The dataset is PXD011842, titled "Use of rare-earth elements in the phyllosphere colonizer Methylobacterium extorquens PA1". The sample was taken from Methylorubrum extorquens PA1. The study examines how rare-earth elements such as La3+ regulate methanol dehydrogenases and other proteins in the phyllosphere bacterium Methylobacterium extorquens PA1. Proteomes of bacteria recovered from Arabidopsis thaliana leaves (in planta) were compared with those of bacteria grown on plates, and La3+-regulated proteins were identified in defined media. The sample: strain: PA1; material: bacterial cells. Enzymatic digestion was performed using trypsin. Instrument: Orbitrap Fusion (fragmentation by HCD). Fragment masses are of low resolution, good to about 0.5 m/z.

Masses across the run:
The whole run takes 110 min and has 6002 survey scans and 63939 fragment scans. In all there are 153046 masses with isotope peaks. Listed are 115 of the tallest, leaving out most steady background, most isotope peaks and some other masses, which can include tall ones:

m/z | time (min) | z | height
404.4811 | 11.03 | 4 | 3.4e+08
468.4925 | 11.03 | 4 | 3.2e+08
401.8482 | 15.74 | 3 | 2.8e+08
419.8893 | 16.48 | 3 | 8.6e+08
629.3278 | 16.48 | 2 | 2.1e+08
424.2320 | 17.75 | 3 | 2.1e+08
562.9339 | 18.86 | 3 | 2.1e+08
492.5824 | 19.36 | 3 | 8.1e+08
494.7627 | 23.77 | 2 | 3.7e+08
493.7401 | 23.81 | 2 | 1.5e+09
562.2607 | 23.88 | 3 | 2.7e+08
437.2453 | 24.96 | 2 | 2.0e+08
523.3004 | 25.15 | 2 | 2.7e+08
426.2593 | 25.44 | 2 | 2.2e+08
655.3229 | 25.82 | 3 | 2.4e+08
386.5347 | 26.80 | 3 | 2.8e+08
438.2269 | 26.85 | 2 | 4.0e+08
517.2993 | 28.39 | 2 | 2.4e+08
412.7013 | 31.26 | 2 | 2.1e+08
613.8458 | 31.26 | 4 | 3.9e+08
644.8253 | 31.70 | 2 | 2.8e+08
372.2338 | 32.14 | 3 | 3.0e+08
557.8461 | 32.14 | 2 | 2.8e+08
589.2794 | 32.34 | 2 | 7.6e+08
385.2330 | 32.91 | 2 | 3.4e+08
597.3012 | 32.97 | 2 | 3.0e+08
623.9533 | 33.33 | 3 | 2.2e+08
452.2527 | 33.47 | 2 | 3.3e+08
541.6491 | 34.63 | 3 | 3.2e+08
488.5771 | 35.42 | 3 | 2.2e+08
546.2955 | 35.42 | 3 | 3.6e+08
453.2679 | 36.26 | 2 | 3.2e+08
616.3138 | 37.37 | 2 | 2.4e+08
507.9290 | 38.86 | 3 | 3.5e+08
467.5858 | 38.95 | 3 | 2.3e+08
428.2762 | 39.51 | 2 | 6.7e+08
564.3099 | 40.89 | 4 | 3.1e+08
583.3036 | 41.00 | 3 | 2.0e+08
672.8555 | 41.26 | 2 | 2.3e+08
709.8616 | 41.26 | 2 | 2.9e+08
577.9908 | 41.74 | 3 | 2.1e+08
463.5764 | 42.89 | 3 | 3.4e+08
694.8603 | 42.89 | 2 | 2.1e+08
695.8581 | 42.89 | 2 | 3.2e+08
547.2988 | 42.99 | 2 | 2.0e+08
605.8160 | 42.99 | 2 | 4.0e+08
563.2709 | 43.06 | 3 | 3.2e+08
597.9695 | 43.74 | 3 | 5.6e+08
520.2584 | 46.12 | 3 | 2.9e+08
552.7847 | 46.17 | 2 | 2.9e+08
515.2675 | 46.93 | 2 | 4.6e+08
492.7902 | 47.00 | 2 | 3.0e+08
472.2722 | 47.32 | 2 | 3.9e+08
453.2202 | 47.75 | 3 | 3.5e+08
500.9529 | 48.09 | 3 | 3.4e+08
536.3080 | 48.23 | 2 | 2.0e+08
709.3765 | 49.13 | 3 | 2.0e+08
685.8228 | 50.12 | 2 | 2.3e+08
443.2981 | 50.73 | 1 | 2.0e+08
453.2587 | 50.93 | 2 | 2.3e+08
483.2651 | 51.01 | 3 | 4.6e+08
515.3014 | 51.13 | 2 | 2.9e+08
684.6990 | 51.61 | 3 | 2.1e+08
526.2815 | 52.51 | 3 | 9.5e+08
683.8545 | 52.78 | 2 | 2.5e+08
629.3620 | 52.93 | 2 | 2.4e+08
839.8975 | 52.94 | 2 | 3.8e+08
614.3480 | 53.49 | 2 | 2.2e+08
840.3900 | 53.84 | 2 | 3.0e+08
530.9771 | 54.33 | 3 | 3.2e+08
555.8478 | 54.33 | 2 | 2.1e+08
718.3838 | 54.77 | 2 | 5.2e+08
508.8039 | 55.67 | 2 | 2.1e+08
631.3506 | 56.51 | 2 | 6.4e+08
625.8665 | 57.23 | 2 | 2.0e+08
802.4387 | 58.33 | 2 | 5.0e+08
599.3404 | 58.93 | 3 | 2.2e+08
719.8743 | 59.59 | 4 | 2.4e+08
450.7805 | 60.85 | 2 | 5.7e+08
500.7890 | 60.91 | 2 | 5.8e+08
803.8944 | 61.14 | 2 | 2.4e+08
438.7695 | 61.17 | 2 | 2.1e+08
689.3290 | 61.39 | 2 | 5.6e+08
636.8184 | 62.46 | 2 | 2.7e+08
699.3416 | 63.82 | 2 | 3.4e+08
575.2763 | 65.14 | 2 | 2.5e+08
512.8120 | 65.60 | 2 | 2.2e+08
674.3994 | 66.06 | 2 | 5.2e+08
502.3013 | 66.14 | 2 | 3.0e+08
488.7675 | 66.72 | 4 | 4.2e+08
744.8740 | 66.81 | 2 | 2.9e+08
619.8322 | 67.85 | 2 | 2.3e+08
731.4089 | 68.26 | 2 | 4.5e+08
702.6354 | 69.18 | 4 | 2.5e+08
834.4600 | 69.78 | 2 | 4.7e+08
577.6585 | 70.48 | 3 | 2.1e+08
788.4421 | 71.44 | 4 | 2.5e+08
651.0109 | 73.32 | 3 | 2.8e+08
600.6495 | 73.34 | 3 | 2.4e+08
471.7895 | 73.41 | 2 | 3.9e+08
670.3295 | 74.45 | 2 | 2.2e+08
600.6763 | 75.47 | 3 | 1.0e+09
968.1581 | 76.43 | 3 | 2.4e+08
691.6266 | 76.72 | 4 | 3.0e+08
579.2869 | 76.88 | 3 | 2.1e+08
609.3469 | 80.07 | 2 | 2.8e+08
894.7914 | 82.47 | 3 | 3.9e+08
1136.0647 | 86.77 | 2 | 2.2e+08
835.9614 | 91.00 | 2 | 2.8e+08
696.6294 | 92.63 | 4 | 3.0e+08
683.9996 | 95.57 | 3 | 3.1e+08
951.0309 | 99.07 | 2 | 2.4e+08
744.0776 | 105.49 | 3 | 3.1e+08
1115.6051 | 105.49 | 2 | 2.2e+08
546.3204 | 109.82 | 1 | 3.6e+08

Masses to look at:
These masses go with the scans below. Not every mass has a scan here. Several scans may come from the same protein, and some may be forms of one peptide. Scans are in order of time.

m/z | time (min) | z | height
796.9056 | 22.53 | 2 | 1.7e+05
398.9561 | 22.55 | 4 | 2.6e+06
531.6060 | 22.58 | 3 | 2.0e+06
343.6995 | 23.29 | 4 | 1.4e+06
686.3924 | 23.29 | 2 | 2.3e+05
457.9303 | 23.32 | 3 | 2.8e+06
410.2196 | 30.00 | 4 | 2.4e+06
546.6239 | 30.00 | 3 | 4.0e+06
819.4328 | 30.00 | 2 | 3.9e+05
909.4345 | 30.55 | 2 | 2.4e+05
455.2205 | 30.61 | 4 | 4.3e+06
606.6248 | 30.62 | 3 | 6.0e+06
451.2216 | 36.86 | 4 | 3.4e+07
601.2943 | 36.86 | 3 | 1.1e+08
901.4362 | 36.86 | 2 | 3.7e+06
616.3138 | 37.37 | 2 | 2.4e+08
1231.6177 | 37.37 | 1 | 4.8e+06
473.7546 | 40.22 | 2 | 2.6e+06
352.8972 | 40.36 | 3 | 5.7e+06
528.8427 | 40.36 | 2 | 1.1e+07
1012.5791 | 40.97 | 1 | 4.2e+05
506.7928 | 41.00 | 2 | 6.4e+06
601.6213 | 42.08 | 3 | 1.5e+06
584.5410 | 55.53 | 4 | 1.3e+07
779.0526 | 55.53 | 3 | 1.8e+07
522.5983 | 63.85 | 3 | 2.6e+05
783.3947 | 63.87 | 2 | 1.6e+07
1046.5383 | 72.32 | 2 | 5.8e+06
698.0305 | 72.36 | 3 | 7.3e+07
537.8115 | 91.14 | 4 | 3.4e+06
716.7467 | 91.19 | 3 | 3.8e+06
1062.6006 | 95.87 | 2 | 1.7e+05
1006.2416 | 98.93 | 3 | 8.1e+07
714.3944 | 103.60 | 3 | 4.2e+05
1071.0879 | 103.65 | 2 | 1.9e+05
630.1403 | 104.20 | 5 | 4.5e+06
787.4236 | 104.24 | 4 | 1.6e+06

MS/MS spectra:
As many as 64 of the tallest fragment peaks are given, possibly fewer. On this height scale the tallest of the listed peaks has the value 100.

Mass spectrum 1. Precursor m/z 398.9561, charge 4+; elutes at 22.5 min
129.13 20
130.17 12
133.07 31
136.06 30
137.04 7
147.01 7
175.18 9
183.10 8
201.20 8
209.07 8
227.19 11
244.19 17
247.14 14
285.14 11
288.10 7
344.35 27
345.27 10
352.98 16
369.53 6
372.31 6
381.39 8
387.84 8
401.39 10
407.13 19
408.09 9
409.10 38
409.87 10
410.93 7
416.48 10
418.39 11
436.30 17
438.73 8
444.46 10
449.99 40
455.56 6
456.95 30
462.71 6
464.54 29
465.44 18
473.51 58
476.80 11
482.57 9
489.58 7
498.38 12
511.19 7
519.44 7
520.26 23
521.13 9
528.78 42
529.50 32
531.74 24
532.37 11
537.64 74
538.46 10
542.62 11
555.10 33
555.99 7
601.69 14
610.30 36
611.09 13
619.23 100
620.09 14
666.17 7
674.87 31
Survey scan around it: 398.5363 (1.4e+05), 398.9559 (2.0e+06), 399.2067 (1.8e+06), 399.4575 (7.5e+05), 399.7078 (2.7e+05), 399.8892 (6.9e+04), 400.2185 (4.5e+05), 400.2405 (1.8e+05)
Top hit: IDQYQEERDRLK (confidence 0.99)
Source protein: Cyclic nucleotide-binding domain-containing protein (eshA, A0A1P8QJB3, Methylorubrum extorquens)
Peak assignments:
- y1-H2O, 129.13
- immonium Y, 136.06
- y1, 147.01
- a2, 201.20
- y5 2+, 344.35
- y6 2+, 409.10
- y3, 416.48
- y7 2+, 473.51
- b4, 520.26
- b4 isotope, 521.13
- b8 2+, 531.74
- y8 2+, 537.64
- y9 2+, 619.23

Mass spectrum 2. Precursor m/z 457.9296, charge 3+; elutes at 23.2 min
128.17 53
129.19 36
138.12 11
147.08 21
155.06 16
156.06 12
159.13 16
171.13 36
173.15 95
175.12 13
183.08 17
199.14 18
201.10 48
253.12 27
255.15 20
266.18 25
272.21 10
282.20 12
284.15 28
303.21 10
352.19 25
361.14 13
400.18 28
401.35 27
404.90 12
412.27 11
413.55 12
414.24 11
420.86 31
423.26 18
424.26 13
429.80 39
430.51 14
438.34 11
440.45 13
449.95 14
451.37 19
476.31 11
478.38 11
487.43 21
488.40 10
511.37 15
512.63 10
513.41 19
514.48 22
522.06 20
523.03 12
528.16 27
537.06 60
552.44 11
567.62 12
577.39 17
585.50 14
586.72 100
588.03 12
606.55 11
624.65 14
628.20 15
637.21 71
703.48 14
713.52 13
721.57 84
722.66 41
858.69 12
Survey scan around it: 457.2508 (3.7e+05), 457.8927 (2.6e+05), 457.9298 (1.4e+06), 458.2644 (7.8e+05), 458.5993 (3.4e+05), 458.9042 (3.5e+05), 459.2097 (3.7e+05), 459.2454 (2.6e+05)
Top hit: VTVVDHPLVQHK (confidence 0.99)
Source protein: Uracil phosphoribosyltransferase (upp, A0A1S1P807, Methylorubrum extorquens)
Peak assignments:
- y1, 147.08
- a2, 173.15
- b2-H2O, 183.08
- b2, 201.10
- y2-H2O, 266.18
- a3, 272.21
- b3-H2O, 282.20
- y2, 284.15
- y6 2+, 361.14
- y3, 412.27
- y7 2+, 429.80
- y8 2+, 487.43
- y4, 511.37
- y9 2+, 537.06
- y10 2+, 586.72
- y11 2+, 637.21
- y6, 721.57
- y6 isotope, 722.66

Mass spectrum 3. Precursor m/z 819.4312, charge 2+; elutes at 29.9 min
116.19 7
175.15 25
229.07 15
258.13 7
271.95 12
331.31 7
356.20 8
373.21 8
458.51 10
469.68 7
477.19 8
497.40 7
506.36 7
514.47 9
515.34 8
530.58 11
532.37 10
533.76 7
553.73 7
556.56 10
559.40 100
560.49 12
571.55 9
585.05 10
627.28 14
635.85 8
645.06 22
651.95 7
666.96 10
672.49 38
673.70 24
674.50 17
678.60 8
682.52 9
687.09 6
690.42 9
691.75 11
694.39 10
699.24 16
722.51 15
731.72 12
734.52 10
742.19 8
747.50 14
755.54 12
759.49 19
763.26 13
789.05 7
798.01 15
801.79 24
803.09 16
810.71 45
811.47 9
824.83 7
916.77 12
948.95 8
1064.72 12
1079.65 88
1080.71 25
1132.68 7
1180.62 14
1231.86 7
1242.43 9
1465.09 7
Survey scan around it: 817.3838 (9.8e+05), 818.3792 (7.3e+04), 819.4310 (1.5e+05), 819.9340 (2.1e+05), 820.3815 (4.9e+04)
Top hit: LHRVSELEDTPSVR (confidence 0.99)
Source protein: Large ribosomal subunit protein uL30 (rpmD, A9W4S2, Methylorubrum extorquens)
Peak assignments:
- y1, 175.15
- b4, 506.36
- y9-H2O 2+, 514.47
- y5, 559.40
- y5 isotope, 560.49
- y12 2+ or a6, 694.39
- b6, 722.51
- y13 2+, 763.26
- prec-H2O 2+, 810.71
- b9, 1079.65
- b9 isotope, 1080.71
- y10, 1132.68
- b10, 1180.62
- y11, 1231.86

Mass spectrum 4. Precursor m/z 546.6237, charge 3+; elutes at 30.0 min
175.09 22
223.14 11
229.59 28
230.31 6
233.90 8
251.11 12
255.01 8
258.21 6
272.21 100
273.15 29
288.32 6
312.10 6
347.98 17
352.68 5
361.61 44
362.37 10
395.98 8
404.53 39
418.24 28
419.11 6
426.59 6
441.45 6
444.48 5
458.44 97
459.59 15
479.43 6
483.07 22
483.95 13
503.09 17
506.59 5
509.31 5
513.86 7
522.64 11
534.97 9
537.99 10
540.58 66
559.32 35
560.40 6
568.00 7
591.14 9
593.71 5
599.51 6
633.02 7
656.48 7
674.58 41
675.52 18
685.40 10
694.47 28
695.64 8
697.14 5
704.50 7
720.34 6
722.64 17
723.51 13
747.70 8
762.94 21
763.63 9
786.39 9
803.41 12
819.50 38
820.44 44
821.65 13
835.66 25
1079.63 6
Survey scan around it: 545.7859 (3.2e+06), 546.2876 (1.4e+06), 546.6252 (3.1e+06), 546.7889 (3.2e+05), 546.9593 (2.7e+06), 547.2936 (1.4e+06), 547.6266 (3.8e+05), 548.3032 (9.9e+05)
The same neutral mass as scan 3, at another charge and at about the same time. Recurring here: scan 3's b4, b6, b9, y1, y5 and y13 2+.
Top hit: LHRVSELEDTPSVR (confidence 0.99)
Source protein: Large ribosomal subunit protein uL30 (rpmD, A9W4S2, Methylorubrum extorquens)
Peak assignments:
- y1, 175.09
- y3, 361.61
- b7 2+, 418.24
- y4-NH3, 441.45
- y4, 458.44
- y4 isotope, 459.59
- b8 2+, 483.07
- b4, 506.59
- y13 3+, 509.31
- b9 2+, 540.58
- y5, 559.32
- y5 isotope, 560.40
- b10 2+, 591.14
- y6-H2O, 656.48
- y6, 674.58
- y6 isotope, 675.52
- y12 2+ or a6, 694.47
- b6-H2O, 704.50
- b6, 722.64
- y13 2+, 762.94
- y7, 803.41
- b7, 835.66
- b9, 1079.63

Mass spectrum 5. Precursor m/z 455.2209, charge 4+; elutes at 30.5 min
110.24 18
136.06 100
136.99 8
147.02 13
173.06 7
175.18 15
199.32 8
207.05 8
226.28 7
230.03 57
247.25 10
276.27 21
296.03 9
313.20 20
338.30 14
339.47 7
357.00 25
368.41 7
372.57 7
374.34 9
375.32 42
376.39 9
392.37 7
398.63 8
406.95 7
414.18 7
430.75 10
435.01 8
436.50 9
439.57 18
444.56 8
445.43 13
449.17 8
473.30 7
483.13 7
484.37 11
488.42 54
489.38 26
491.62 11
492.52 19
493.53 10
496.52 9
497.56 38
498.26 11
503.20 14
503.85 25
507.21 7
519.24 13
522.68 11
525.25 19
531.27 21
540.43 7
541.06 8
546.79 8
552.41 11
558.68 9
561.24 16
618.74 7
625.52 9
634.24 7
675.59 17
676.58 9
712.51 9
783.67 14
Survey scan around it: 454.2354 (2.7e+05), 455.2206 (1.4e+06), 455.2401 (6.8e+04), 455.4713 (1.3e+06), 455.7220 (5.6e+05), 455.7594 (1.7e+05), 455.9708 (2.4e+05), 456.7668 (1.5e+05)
Top hit: YM(ox)GTNDHSIASHLVTR (confidence 0.99)
Source protein: Cyclic nucleotide-binding domain-containing protein (eshA, A0A1P8QJB3, Methylorubrum extorquens)
Peak assignments:
- immonium H, 110.24
- immonium Y, 136.06
- y1, 175.18
- y2, 276.27
- y6 2+, 357.00
- y3, 375.32
- y3 isotope, 376.39
- y7 2+, 392.37
- y4, 488.42
- y9 2+, 492.52
- y10 2+, 561.24
- y5, 625.52
- y12 2+, 675.59
- y6, 712.51
- y7, 783.67

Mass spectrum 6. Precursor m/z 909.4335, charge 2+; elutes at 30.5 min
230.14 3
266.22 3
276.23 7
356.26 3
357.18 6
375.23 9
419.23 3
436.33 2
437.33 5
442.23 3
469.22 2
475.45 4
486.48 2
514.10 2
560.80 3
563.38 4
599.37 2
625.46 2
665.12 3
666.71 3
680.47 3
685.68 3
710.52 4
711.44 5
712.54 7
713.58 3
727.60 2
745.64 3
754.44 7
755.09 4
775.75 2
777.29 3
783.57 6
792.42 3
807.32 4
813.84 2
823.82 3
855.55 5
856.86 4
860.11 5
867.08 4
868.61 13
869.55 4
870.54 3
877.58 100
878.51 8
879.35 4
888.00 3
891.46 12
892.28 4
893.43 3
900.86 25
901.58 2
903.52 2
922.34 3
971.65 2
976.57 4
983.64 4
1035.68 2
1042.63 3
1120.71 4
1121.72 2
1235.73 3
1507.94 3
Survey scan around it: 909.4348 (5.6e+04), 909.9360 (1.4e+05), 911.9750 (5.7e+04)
The same neutral mass as scan 5, in a different charge state and at about the same time. Recurring here: scan 5's y2, y3, y5, y6 and y7.
Top hit: YM(ox)GTNDHSIASHLVTR (confidence 0.99)
Source protein: Cyclic nucleotide-binding domain-containing protein (eshA, A0A1P8QJB3, Methylorubrum extorquens)
Peak assignments:
- y2, 276.23
- y3, 375.23
- b4, 469.22
- y5, 625.46
- y6, 712.54
- y6 isotope, 713.58
- y14 2+, 754.44
- y7, 783.57
- a7, 807.32
- b8, 922.34
- y9, 983.64
- y10, 1120.71
- y10 isotope, 1121.72
- y11, 1235.73
- y14, 1507.94

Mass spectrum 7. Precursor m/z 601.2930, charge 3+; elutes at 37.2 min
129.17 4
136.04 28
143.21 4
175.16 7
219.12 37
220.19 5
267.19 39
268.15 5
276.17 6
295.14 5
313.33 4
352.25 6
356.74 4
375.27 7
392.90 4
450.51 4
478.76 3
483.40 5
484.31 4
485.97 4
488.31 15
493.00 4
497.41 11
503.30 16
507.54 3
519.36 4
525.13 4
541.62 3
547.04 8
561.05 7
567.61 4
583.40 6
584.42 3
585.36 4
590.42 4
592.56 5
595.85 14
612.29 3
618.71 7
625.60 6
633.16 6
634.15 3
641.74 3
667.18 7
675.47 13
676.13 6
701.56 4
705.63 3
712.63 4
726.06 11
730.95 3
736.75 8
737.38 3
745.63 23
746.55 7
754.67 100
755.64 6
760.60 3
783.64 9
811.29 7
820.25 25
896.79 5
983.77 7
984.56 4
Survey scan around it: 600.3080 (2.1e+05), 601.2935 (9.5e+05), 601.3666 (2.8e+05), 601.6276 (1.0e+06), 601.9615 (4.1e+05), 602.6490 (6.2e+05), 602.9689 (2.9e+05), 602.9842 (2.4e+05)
Relative to scan 6, this peptide measures about 16.00 Da lighter. Recurring here: scan 6's y2, y3, y7 and y14 2+.
Top hit: YMGTNDHSIASHLVTR (confidence 0.99)
Source protein: Cyclic nucleotide-binding domain-containing protein (eshA, A0A1P8QJB3, Methylorubrum extorquens)
Peak assignments:
- immonium Y, 136.04
- y1, 175.16
- a2, 267.19
- y2, 276.17
- b2, 295.14
- b3, 352.25
- y3, 375.27
- y4, 488.31
- y14-H2O 3+, 497.41
- y14 3+, 503.30
- y12 2+, 675.47
- y13 2+, 726.06
- y14-H2O 2+, 745.63
- y14 2+, 754.67
- y7, 783.64
- y15 2+, 820.25

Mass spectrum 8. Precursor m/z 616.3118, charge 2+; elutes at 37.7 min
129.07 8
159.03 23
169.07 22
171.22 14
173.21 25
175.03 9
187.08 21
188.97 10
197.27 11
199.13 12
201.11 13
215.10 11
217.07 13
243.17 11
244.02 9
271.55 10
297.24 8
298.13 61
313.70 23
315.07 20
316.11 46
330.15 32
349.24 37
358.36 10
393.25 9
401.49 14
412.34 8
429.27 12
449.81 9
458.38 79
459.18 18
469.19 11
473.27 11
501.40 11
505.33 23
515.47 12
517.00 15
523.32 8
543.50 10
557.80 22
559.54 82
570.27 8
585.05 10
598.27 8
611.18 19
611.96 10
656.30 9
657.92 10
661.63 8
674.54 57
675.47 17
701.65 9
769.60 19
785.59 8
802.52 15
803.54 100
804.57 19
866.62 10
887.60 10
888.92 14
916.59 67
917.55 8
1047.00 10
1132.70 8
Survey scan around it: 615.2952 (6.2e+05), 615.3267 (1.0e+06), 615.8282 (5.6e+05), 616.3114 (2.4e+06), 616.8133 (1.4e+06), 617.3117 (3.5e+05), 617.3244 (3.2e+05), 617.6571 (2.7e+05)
Against scan 3, the neutral mass is about 406.24 Da lighter. The peaks in common include scan 3's y1, y5 and y10. Moved by the same mass: scan 3's b6 to 316.11 (b3 here).
Top hit: VSELEDTPSVR (confidence 0.99)
Source protein: Large ribosomal subunit protein uL30 (rpmD, A9W4S2, Methylorubrum extorquens)
Peak assignments:
- b2-H2O, 169.07
- y1, 175.03
- b2, 187.08
- b3-H2O, 298.13
- b3, 316.11
- a4, 401.49
- b4, 429.27
- y4, 458.38
- y9 2+, 523.32
- y5, 559.54
- y6, 674.54
- y6 isotope, 675.47
- y7, 803.54
- y7 isotope, 804.57
- y8, 916.59
- y8 isotope, 917.55
- y10, 1132.70

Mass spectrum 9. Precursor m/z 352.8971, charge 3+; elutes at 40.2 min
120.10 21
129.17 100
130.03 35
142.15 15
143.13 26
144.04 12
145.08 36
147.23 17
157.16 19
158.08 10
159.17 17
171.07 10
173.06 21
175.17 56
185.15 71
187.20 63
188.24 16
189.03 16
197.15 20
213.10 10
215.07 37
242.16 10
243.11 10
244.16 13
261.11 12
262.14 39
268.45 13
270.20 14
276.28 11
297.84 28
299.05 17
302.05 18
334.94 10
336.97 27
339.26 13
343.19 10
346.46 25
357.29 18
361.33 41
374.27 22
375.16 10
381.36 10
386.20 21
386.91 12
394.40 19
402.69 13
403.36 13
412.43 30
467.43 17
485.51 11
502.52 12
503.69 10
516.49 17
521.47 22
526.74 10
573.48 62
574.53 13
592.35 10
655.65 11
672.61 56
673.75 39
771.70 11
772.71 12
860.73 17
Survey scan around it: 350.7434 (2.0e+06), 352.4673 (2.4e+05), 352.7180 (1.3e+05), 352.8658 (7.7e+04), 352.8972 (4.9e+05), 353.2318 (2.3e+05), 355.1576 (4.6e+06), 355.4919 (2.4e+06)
Top hit: ATLVGLKLNK (confidence 0.99)
Source protein: Large ribosomal subunit protein uL30 (rpmD, A9W4S2, Methylorubrum extorquens)
Peak assignments:
- y1-H2O, 129.17
- a2, 145.08
- y1, 147.23
- b2, 173.06
- y2-NH3, 244.16
- y2, 261.11
- y6 2+, 336.97
- y3-NH3 or a4, 357.29
- y3, 374.27
- y7 2+, 386.20
- y4, 502.52
- y6, 672.61
- y7, 771.70

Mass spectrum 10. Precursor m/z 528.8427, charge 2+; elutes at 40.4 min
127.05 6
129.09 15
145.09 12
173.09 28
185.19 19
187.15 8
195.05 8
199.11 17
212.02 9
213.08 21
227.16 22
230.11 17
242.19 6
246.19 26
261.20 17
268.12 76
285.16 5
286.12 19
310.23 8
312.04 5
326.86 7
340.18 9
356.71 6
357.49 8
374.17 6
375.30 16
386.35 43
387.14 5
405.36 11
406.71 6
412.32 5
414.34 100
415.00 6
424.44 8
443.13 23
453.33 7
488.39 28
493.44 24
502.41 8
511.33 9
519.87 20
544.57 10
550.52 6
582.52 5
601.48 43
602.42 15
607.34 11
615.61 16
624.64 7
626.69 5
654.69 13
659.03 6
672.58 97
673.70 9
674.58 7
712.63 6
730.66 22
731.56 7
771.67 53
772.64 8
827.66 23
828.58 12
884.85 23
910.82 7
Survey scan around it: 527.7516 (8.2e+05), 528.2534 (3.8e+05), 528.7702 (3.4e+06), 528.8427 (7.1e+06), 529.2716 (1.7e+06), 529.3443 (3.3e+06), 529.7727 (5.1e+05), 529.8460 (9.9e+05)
Same neutral mass as scan 9, in a different charge state and at about the same time. Shared peaks include scan 9's b2, y2, y3, y4, y6, y7 and y7 2+.
Top hit: ATLVGLKLNK (confidence 0.99)
Source protein: Large ribosomal subunit protein uL30 (rpmD, A9W4S2, Methylorubrum extorquens)
Peak assignments:
- a2, 145.09
- b2, 173.09
- y2, 261.20
- b3-H2O, 268.12
- b3, 286.12
- y3, 374.17
- y7 2+, 386.35
- b5-H2O, 424.44
- y8 2+, 443.13
- y9 2+, 493.44
- y4, 502.41
- prec-H2O 2+, 519.87
- y5, 615.61
- y6, 672.58
- y6 isotope, 673.70
- y7, 771.67
- y7 isotope, 772.64
- y8, 884.85
- b9, 910.82

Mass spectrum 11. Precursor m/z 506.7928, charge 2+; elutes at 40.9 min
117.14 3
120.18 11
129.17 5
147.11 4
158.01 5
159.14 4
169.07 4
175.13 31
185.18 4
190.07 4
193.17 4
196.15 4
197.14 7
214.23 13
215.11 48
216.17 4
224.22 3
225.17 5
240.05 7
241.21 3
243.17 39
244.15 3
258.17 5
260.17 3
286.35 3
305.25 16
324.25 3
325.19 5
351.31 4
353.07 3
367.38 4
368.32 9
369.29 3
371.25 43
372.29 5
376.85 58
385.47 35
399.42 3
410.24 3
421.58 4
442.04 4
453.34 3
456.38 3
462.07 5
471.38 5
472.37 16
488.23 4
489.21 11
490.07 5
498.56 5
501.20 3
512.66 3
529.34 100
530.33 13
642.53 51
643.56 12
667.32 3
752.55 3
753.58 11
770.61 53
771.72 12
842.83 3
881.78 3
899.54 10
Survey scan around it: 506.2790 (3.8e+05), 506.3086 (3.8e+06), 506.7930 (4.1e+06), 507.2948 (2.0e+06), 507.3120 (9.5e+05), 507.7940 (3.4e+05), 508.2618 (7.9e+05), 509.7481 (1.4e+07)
Top hit: IEQIGSPIR (confidence 0.99)
Source protein: Large ribosomal subunit protein uL30 (rpmD, A9W4S2, Methylorubrum extorquens)
Peak assignments:
- y1, 175.13
- a2, 215.11
- b2-H2O, 225.17
- b2, 243.17
- y3-H2O, 367.38
- y3-NH3, 368.32
- y3-NH3 isotope, 369.29
- b3, 371.25
- b3 isotope, 372.29
- y3, 385.47
- a4, 456.38
- y4, 472.37
- y5, 529.34
- y5 isotope, 530.33
- y6, 642.53
- y6 isotope, 643.56
- y7-H2O, 752.55
- y7, 770.61
- y7 isotope, 771.72
- y8, 899.54

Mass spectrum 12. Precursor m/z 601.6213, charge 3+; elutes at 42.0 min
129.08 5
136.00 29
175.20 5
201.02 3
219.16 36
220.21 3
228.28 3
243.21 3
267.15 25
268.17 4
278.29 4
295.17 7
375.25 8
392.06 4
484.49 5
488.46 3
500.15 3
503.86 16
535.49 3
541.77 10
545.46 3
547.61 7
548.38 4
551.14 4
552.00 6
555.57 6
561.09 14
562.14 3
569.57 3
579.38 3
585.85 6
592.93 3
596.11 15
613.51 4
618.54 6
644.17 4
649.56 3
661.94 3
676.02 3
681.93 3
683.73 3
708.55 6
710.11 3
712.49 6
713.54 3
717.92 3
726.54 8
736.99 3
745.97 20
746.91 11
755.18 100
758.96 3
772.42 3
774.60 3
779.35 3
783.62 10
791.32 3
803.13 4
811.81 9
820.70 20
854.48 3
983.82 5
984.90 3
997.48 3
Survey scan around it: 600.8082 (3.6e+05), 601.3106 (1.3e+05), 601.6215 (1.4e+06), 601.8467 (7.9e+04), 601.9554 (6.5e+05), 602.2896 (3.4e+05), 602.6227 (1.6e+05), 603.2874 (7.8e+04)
Relative to scan 7, this peptide measures about 0.98 Da heavier. The peaks in common include scan 7's b2, y1, y3, y4, y7, y13 2+ and y15 2+.
Top hit: YMGTN(deam)DHSIASHLVTR (confidence 0.90)
Source protein: Cyclic nucleotide-binding domain-containing protein (eshA, A0A1P8QJB3, Methylorubrum extorquens)
Peak assignments:
- y1, 175.20
- a2, 267.15
- b2, 295.17
- y3, 375.25
- y4, 488.46
- y14 3+, 503.86
- y10 2+, 561.09
- prec-H2O 3+, 596.11
- y11 2+, 618.54
- y12 2+, 676.02
- y6, 712.49
- y6 isotope, 713.54
- y13 2+, 726.54
- y14-H2O 2+, 745.97
- y14 2+, 755.18
- y7, 783.62
- y15-H2O 2+ or y15-NH3 2+, 811.81
- y15 2+, 820.70

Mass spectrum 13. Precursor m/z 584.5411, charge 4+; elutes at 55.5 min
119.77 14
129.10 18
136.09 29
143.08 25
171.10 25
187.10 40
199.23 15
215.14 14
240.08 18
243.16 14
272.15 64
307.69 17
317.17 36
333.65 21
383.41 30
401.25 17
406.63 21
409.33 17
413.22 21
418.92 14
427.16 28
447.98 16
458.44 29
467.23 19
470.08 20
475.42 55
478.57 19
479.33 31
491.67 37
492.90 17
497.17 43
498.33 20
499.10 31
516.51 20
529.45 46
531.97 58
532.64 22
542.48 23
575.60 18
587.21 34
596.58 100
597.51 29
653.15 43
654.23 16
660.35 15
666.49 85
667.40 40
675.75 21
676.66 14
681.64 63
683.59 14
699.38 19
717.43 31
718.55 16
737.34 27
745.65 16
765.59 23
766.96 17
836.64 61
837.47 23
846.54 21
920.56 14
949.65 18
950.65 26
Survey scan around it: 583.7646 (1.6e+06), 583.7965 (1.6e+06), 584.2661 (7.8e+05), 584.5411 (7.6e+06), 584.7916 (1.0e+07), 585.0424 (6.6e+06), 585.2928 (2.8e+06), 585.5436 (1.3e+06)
Top hit: GHTNSYGEQGIELLAVHAGEPR (confidence 0.99)
Source protein: Cyclic nucleotide-binding domain-containing protein (eshA, A0A1P8QJB3, Methylorubrum extorquens)
Peak assignments:
- immonium Y, 136.09
- y2, 272.15
- y7 2+ or y3-H2O, 383.41
- y3, 401.25
- y8 2+, 418.92
- y4, 458.44
- y9 2+, 475.42
- b5-H2O, 479.33
- b5, 497.17
- b5 isotope, 498.33
- b10 2+, 516.51
- y5, 529.45
- y10 2+, 531.97
- y11 2+, 596.58
- y12 2+, 653.15
- b6, 660.35
- y6, 666.49
- y6 isotope, 667.40
- y13 2+, 681.64
- b7-H2O, 699.38
- b7, 717.43
- b7 isotope, 718.55
- y14 2+, 745.65
- y7, 765.59
- y8, 836.64
- y8 isotope, 837.47
- b8, 846.54
- y9, 949.65

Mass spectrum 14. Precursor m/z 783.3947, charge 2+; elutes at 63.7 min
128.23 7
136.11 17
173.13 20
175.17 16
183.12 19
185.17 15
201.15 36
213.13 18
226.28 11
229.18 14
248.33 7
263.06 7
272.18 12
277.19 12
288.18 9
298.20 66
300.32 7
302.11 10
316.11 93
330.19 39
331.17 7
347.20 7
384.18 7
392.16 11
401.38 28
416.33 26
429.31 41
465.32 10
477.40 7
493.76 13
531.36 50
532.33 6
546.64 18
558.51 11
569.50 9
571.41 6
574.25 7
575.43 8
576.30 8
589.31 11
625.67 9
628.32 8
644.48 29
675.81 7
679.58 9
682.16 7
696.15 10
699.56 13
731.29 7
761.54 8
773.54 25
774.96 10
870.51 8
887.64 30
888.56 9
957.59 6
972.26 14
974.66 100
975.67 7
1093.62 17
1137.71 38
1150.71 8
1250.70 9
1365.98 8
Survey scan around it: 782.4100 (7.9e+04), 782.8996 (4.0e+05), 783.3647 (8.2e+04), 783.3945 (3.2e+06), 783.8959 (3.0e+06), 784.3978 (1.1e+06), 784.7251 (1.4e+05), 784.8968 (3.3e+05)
Top hit: VTDLYSNEIDQLR (confidence 0.99)
Source protein: Cyclic nucleotide-binding domain-containing protein (eshA, A0A1P8QJB3, Methylorubrum extorquens)
Peak assignments:
- immonium Y, 136.11
- a2, 173.13
- y1, 175.17
- b2-H2O, 183.12
- b2, 201.15
- a3 or y2, 288.18
- b3-H2O, 298.20
- b3, 316.11
- a4, 401.38
- y3, 416.33
- b4, 429.31
- y4, 531.36
- y4 isotope, 532.33
- y9 2+, 569.50
- b5-H2O, 574.25
- b5-NH3, 575.43
- y5, 644.48
- y6, 773.54
- y7-NH3, 870.51
- y7, 887.64
- y7 isotope, 888.56
- y8-NH3, 957.59
- y8, 974.66
- y8 isotope, 975.67
- y9, 1137.71
- b10, 1150.71
- y10, 1250.70

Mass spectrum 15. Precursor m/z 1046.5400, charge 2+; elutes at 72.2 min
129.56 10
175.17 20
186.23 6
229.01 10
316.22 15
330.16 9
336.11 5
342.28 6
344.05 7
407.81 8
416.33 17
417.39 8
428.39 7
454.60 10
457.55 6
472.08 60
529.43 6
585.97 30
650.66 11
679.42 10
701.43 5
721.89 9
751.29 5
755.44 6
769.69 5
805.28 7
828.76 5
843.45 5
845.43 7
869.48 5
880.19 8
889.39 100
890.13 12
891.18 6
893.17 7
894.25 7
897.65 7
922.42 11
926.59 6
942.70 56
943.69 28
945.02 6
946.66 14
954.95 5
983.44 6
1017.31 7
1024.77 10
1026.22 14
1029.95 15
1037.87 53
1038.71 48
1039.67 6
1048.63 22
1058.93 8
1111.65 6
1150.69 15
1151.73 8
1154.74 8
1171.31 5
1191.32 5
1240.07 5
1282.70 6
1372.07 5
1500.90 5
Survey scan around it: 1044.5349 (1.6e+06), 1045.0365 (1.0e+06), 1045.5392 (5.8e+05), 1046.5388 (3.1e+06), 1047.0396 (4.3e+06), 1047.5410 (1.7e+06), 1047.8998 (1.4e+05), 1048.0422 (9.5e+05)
Compared with scan 14, this peptide measures about 526.29 Da heavier. Shared peaks include that scan's b3, b10, y1 and y3. Moved by the same mass: that scan's y8 to 1500.90 (y12 here).
Top hit: VTDLYSNEIDQLREQIR (confidence 0.99)
Source protein: Cyclic nucleotide-binding domain-containing protein (eshA, A0A1P8QJB3, Methylorubrum extorquens)
Peak assignments:
- y1, 175.17
- b3, 316.22
- y3, 416.33
- y8 2+, 529.43
- y9 2+, 585.97
- y10 2+, 650.66
- b6, 679.42
- y5, 701.43
- y14 2+, 889.39
- b8, 922.42
- y7, 942.70
- y7 isotope, 943.69
- y15 2+, 946.66
- prec-H2O 2+, 1037.87
- b10, 1150.69
- b10 isotope, 1151.73
- y10-NH3, 1282.70
- y12, 1500.90

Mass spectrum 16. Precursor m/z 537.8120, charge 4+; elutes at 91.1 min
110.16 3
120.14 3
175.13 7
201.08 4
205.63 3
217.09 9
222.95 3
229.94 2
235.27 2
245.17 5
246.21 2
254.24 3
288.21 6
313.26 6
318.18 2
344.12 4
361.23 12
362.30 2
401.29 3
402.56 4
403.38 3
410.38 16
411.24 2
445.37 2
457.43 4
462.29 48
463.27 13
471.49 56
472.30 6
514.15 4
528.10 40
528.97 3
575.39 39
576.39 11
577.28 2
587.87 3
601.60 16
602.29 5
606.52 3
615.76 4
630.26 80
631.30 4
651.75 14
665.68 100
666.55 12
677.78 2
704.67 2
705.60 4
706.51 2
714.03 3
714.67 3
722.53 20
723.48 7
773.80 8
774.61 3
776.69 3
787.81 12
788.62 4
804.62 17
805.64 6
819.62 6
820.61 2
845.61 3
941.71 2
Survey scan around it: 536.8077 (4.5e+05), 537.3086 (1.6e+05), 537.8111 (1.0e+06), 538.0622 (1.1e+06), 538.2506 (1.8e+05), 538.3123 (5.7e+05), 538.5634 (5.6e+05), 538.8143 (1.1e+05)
Top hit: RGVPPVVVHLFGAPFITWR (confidence 0.99)
Source protein: Cyclic nucleotide-binding domain-containing protein (eshA, A0A1P8QJB3, Methylorubrum extorquens)
Peak assignments:
- immonium H, 110.16
- immonium F, 120.14
- y1, 175.13
- b5 2+, 254.24
- y4 2+, 288.21
- b3, 313.26
- y2, 361.23
- y2 isotope, 362.30
- b4 or y6 2+, 410.38
- y3, 462.29
- y3 isotope, 463.27
- b9 2+, 471.49
- b10 2+, 528.10
- y4, 575.39
- y4 isotope, 576.39
- b11 2+, 601.60
- b6, 606.52
- b12 2+, 630.26
- b13 2+, 665.68
- y5 or y12 2+, 722.53
- b15 2+, 787.81
- b8, 804.62
- b8 isotope, 805.64
- y6, 819.62
- y6 isotope, 820.61
- b9, 941.71

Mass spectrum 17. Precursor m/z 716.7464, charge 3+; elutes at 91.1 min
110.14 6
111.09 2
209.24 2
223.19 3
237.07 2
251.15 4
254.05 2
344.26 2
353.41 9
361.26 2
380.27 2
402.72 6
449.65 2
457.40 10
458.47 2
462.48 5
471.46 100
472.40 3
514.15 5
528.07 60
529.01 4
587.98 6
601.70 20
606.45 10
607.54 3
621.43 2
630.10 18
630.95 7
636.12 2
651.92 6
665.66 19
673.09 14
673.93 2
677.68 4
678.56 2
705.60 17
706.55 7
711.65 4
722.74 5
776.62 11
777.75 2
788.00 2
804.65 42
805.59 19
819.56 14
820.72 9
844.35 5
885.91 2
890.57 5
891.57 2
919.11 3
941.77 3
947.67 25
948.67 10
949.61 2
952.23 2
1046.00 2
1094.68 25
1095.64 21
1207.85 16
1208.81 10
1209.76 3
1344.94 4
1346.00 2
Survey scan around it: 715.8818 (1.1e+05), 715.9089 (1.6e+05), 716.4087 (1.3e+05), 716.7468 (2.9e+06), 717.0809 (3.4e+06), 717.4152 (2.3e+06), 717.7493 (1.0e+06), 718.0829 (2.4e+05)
The same neutral mass as scan 16, at another charge and at about the same time. Shared peaks include that scan's b9, b9 2+, b10 2+, b11 2+, b12 2+, b13 2+, y2 and y6.
Top hit: RGVPPVVVHLFGAPFITWR (confidence 0.99)
Source protein: Cyclic nucleotide-binding domain-containing protein (eshA, A0A1P8QJB3, Methylorubrum extorquens)
Peak assignments:
- immonium H, 110.14
- y2-NH3, 344.26
- b7 2+, 353.41
- y2, 361.26
- b9 2+, 471.46
- b10 2+, 528.07
- b11 2+, 601.70
- b6, 606.45
- b6 isotope, 607.54
- b12 2+, 630.10
- b13 2+, 665.66
- y11 2+, 673.09
- b7, 705.60
- b7 isotope, 706.55
- y12 2+, 722.74
- a8, 776.62
- b8, 804.65
- b8 isotope, 805.59
- y6, 819.56
- y6 isotope, 820.72
- b16 2+, 844.35
- y7, 890.57
- y7 isotope, 891.57
- b9, 941.77
- y8, 947.67
- y8 isotope, 948.67
- y9, 1094.68
- y9 isotope, 1095.64
- y10, 1207.85
- y10 isotope, 1208.81
- y11, 1344.94
- y11 isotope, 1346.00

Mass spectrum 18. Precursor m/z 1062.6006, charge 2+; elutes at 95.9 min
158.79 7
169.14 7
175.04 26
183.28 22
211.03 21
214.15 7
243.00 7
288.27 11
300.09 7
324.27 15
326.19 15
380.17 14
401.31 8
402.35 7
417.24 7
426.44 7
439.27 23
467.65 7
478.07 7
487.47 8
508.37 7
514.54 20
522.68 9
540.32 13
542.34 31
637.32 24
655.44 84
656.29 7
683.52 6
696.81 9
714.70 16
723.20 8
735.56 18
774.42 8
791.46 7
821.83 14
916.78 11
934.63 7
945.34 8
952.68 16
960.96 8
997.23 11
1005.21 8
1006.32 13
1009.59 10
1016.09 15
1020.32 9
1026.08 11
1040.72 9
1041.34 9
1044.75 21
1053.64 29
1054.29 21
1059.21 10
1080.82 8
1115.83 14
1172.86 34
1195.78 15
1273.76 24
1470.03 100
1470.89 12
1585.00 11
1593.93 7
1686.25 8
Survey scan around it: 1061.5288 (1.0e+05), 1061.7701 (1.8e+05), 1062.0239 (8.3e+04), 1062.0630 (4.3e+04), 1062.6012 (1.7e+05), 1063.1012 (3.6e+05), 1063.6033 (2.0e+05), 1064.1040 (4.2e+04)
Top hit: LPIDTDPVTGAQTTSILLLR (confidence 0.99)
Source protein: Cyclic nucleotide-binding domain-containing protein (eshA, A0A1P8QJB3, Methylorubrum extorquens)
Peak assignments:
- y1, 175.04
- a2, 183.28
- b2, 211.03
- y2, 288.27
- b3, 324.27
- y3, 401.31
- b4, 439.27
- y4, 514.54
- b5, 540.32
- b6-H2O, 637.32
- b6, 655.44
- b6 isotope, 656.29
- y6, 714.70
- y14 2+, 735.56
- y8, 916.78
- b9-H2O, 934.63
- b9, 952.68
- y19-H2O 2+, 997.23
- y19 2+, 1006.32
- b10, 1009.59
- y9, 1044.75
- prec-H2O 2+, 1053.64
- b11, 1080.82
- y10, 1115.83
- y11, 1172.86
- y12, 1273.76
- y14, 1470.03
- y14 isotope, 1470.89
- y15, 1585.00
- b16-NH3, 1593.93
- y16, 1686.25

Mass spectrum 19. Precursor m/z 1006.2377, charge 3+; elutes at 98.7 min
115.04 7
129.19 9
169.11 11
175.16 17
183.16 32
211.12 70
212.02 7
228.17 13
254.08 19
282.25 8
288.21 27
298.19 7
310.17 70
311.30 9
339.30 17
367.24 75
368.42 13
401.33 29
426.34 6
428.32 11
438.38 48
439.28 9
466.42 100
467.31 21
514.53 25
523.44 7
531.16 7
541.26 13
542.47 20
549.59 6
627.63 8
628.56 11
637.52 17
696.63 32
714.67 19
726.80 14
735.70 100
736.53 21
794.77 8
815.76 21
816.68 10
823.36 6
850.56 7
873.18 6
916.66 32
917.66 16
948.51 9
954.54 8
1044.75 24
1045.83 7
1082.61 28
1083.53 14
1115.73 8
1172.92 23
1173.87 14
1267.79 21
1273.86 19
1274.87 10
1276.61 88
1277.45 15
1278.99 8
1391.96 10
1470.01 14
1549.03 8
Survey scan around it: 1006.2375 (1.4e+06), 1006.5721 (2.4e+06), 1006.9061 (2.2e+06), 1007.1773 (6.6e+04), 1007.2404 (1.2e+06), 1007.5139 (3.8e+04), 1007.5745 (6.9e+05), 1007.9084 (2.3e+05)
Compared with scan 18, the neutral mass is about 892.50 Da heavier. Recurring here: that scan's y6, y8, y9, y10, y11, y12, y14 and y14 2+.
Top hit: GVPLVPSDKLPIDTDPVTGAQTTSILLLR (confidence 0.99)
Source protein: Cyclic nucleotide-binding domain-containing protein (eshA, A0A1P8QJB3, Methylorubrum extorquens)
Peak assignments:
- a2, 129.19
- y1, 175.16
- b3, 254.08
- b6 2+, 282.25
- y2, 288.21
- a4, 339.30
- b4, 367.24
- b4 isotope, 368.42
- y3, 401.33
- a5 or b9-H2O 2+, 438.38
- b5, 466.42
- b5 isotope, 467.31
- y4, 514.53
- y5, 627.63
- y12 2+, 637.52
- y6-H2O, 696.63
- y6, 714.67
- y14 2+, 735.70
- y7, 815.76
- y7 isotope, 816.68
- b16 2+, 823.36
- y8, 916.66
- y8 isotope, 917.66
- y27 3+, 954.54
- y9, 1044.75
- y9 isotope, 1045.83
- y10, 1115.73
- y11, 1172.92
- y11 isotope, 1173.87
- y12, 1273.86
- y12 isotope, 1274.87
- y24 2+, 1276.61
- y14, 1470.01

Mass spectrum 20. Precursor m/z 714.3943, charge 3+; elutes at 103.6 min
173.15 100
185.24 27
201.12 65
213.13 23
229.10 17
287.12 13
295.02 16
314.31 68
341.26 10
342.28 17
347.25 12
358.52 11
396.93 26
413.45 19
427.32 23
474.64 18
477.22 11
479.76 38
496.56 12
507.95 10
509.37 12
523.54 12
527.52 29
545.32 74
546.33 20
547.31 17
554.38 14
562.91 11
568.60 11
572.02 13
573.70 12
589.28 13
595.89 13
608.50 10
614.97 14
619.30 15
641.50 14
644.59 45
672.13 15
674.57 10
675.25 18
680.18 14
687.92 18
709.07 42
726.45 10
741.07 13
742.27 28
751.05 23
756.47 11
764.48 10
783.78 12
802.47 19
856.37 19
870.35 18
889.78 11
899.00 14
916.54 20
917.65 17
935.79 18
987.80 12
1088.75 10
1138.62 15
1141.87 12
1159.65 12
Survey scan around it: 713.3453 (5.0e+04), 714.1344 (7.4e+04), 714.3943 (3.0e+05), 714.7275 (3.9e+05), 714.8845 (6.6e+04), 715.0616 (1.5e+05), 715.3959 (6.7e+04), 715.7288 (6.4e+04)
Top hit: TVLVLDPMLATANSAVAAVER (confidence 0.99)
Source protein: Uracil phosphoribosyltransferase (upp, A0A1S1P807, Methylorubrum extorquens)
Peak assignments:
- a2, 173.15
- b2, 201.12
- b3, 314.31
- y7 2+, 358.52
- b4, 413.45
- b10 2+, 527.52
- y5, 545.32
- y5 isotope, 546.33
- b6, 641.50
- y6, 644.59
- y15 2+, 751.05
- y8, 802.47
- b18 2+, 870.35
- y9, 916.54
- y11, 1088.75
- y12, 1159.65

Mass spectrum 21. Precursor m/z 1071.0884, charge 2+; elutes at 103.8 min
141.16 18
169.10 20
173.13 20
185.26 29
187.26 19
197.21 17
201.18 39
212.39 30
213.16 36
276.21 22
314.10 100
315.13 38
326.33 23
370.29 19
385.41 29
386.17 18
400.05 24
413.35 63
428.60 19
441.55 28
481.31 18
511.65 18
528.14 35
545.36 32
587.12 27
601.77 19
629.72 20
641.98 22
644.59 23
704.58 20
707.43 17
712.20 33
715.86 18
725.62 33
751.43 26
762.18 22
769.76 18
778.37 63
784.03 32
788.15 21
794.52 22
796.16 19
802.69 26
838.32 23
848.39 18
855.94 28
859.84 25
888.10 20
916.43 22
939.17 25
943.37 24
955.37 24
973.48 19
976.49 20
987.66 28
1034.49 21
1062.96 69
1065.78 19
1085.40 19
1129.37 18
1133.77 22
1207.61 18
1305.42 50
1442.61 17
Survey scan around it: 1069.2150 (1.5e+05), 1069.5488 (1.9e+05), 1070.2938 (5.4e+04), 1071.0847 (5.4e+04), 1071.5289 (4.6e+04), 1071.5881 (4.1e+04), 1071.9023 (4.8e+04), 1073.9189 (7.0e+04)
Same neutral mass as scan 20, in a different charge state and at about the same time. Recurring here: scan 20's b2, b3, b4, y5, y6, y8 and y9.
Top hit: TVLVLDPMLATANSAVAAVER (confidence 0.90)
Source protein: Uracil phosphoribosyltransferase (upp, A0A1S1P807, Methylorubrum extorquens)
Peak assignments:
- a2, 173.13
- b2, 201.18
- b3, 314.10
- a4 or y3-H2O, 385.41
- b4, 413.35
- y5, 545.36
- y6, 644.59
- y8, 802.69
- y9, 916.43
- y10, 987.66
- prec-NH3 2+, 1062.96
- b12-H2O, 1207.61

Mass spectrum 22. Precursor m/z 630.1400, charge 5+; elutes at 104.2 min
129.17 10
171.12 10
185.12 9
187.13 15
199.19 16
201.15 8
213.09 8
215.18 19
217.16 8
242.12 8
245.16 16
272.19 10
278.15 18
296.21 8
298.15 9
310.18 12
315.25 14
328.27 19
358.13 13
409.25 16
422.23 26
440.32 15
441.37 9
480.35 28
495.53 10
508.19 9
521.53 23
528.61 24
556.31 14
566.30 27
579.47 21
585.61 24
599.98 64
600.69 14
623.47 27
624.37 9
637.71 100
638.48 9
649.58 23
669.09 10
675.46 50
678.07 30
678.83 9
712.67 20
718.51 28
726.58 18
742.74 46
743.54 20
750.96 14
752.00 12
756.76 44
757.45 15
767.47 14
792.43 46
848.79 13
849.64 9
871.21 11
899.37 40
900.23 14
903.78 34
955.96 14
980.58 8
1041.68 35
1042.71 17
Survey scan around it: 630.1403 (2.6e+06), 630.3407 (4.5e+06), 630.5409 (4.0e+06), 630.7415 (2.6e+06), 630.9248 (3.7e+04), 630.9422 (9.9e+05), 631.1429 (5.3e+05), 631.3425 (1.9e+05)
Top hit: SGPPTPDDLDELLTLVWKKPAFFVAHPR (confidence 0.99)
Source protein: Cyclic nucleotide-binding domain-containing protein (eshA, A0A1P8QJB3, Methylorubrum extorquens)
Peak assignments:
- b3, 242.12
- y2, 272.19
- y3, 409.25
- b5-H2O, 422.23
- b5, 440.32
- y4, 480.35
- y9 2+, 521.53
- y14 3+, 566.30
- y5, 579.47
- y10 2+, 585.61
- y15 3+, 599.98
- y16 3+, 637.71
- y11 2+, 649.58
- y17 3+, 675.46
- y6 or b14 2+, 726.58
- y12 2+, 742.74
- y19 3+, 756.76
- b8, 767.47
- y13 2+, 792.43
- y14 2+, 848.79
- y22 3+, 871.21
- y15 2+, 899.37
- y16 2+, 955.96
- b18-H2O 2+, 980.58
- y9, 1041.68
- y9 isotope, 1042.71

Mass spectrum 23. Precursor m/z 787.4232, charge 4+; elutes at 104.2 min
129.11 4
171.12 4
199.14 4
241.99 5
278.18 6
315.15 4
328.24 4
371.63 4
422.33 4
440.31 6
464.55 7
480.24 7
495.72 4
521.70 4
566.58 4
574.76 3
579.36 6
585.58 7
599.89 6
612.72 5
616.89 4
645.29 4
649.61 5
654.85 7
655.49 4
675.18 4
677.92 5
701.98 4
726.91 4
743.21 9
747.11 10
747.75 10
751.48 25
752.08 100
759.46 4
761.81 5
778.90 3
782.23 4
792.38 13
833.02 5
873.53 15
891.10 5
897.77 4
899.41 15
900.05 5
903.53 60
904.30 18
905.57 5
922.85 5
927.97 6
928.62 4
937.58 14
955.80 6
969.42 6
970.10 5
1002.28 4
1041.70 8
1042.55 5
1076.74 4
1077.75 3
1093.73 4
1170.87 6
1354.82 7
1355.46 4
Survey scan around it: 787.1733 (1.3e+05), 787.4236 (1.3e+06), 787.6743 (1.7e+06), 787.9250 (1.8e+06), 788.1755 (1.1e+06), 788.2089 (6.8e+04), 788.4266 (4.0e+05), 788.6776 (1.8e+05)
Same neutral mass as scan 22, at another charge and at about the same time. Recurring here: that scan's b5, y4, y5, y9, y11 2+, y13 2+, y15 2+ and y16 2+.
Top hit: SGPPTPDDLDELLTLVWKKPAFFVAHPR (confidence 0.99)
Source protein: Cyclic nucleotide-binding domain-containing protein (eshA, A0A1P8QJB3, Methylorubrum extorquens)
Peak assignments:
- b5-H2O, 422.33
- b5, 440.31
- y4, 480.24
- y5, 579.36
- y11 2+, 649.61
- y13 2+, 792.38
- y7, 873.53
- y15 2+, 899.41
- y23 3+, 903.53
- y16 2+, 955.80
- y9, 1041.70
- y9 isotope, 1042.55
- y18 2+, 1076.74

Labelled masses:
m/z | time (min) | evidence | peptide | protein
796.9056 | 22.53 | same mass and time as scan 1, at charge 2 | IDQYQEERDRLK | eshA
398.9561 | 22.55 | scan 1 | IDQYQEERDRLK | eshA
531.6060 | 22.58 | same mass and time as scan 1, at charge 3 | IDQYQEERDRLK | eshA
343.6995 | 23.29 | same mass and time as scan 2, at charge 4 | VTVVDHPLVQHK | upp
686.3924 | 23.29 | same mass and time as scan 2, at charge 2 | VTVVDHPLVQHK | upp
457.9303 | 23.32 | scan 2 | VTVVDHPLVQHK | upp
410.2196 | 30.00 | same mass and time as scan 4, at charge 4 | LHRVSELEDTPSVR | rpmD
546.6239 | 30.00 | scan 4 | LHRVSELEDTPSVR | rpmD
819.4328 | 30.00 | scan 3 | LHRVSELEDTPSVR | rpmD
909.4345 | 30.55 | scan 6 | YM(ox)GTNDHSIASHLVTR | eshA
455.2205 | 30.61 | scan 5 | YM(ox)GTNDHSIASHLVTR | eshA
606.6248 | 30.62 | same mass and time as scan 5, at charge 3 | YM(ox)GTNDHSIASHLVTR | eshA
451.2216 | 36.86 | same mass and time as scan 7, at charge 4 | YMGTNDHSIASHLVTR | eshA
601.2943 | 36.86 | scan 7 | YMGTNDHSIASHLVTR | eshA
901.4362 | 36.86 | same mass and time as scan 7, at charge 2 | YMGTNDHSIASHLVTR | eshA
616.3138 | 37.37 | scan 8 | VSELEDTPSVR | rpmD
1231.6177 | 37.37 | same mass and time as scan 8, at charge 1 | VSELEDTPSVR | rpmD
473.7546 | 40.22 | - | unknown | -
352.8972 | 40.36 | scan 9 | ATLVGLKLNK | rpmD
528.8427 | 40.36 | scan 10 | ATLVGLKLNK | rpmD
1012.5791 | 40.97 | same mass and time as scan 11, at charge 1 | IEQIGSPIR | rpmD
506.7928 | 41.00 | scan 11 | IEQIGSPIR | rpmD
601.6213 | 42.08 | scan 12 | YMGTN(deam)DHSIASHLVTR | eshA
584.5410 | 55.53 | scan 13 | GHTNSYGEQGIELLAVHAGEPR | eshA
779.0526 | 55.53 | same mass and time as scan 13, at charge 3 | GHTNSYGEQGIELLAVHAGEPR | eshA
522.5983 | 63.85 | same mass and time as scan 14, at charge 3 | VTDLYSNEIDQLR | eshA
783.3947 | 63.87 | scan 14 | VTDLYSNEIDQLR | eshA
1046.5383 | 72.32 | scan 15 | VTDLYSNEIDQLREQIR | eshA
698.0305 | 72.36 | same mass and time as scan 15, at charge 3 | VTDLYSNEIDQLREQIR | eshA
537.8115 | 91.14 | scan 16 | RGVPPVVVHLFGAPFITWR | eshA
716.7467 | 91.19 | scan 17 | RGVPPVVVHLFGAPFITWR | eshA
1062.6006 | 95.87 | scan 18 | LPIDTDPVTGAQTTSILLLR | eshA
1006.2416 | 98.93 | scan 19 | GVPLVPSDKLPIDTDPVTGAQTTSILLLR | eshA
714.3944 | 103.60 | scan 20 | TVLVLDPMLATANSAVAAVER | upp
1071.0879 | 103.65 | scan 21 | TVLVLDPMLATANSAVAAVER | upp
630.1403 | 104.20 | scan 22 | SGPPTPDDLDELLTLVWKKPAFFVAHPR | eshA
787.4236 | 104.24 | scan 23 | SGPPTPDDLDELLTLVWKKPAFFVAHPR | eshA

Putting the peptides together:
- Scans 1, 5, 6, 7, 12, 13, 14, 15, 16, 17, 18, 19, 22 and 23: 9 peptides of Cyclic nucleotide-binding domain-containing protein (eshA, A0A1P8QJB3, Methylorubrum extorquens). These scans cover residues 192-225, 255-271, 307-334, 346-393 and 421-436 of its 463 residues.
- Scans 2, 20 and 21: 2 peptides of Uracil phosphoribosyltransferase (upp, A0A1S1P807, Methylorubrum extorquens). These scans cover residues 11-22 and 133-153 of its 216 residues.
- Scans 3, 4, 8, 9, 10 and 11: 4 peptides of Large ribosomal subunit protein uL30 (rpmD, A9W4S2, Methylorubrum extorquens). These scans cover residues 8-16 and 23-46 of its 64 residues.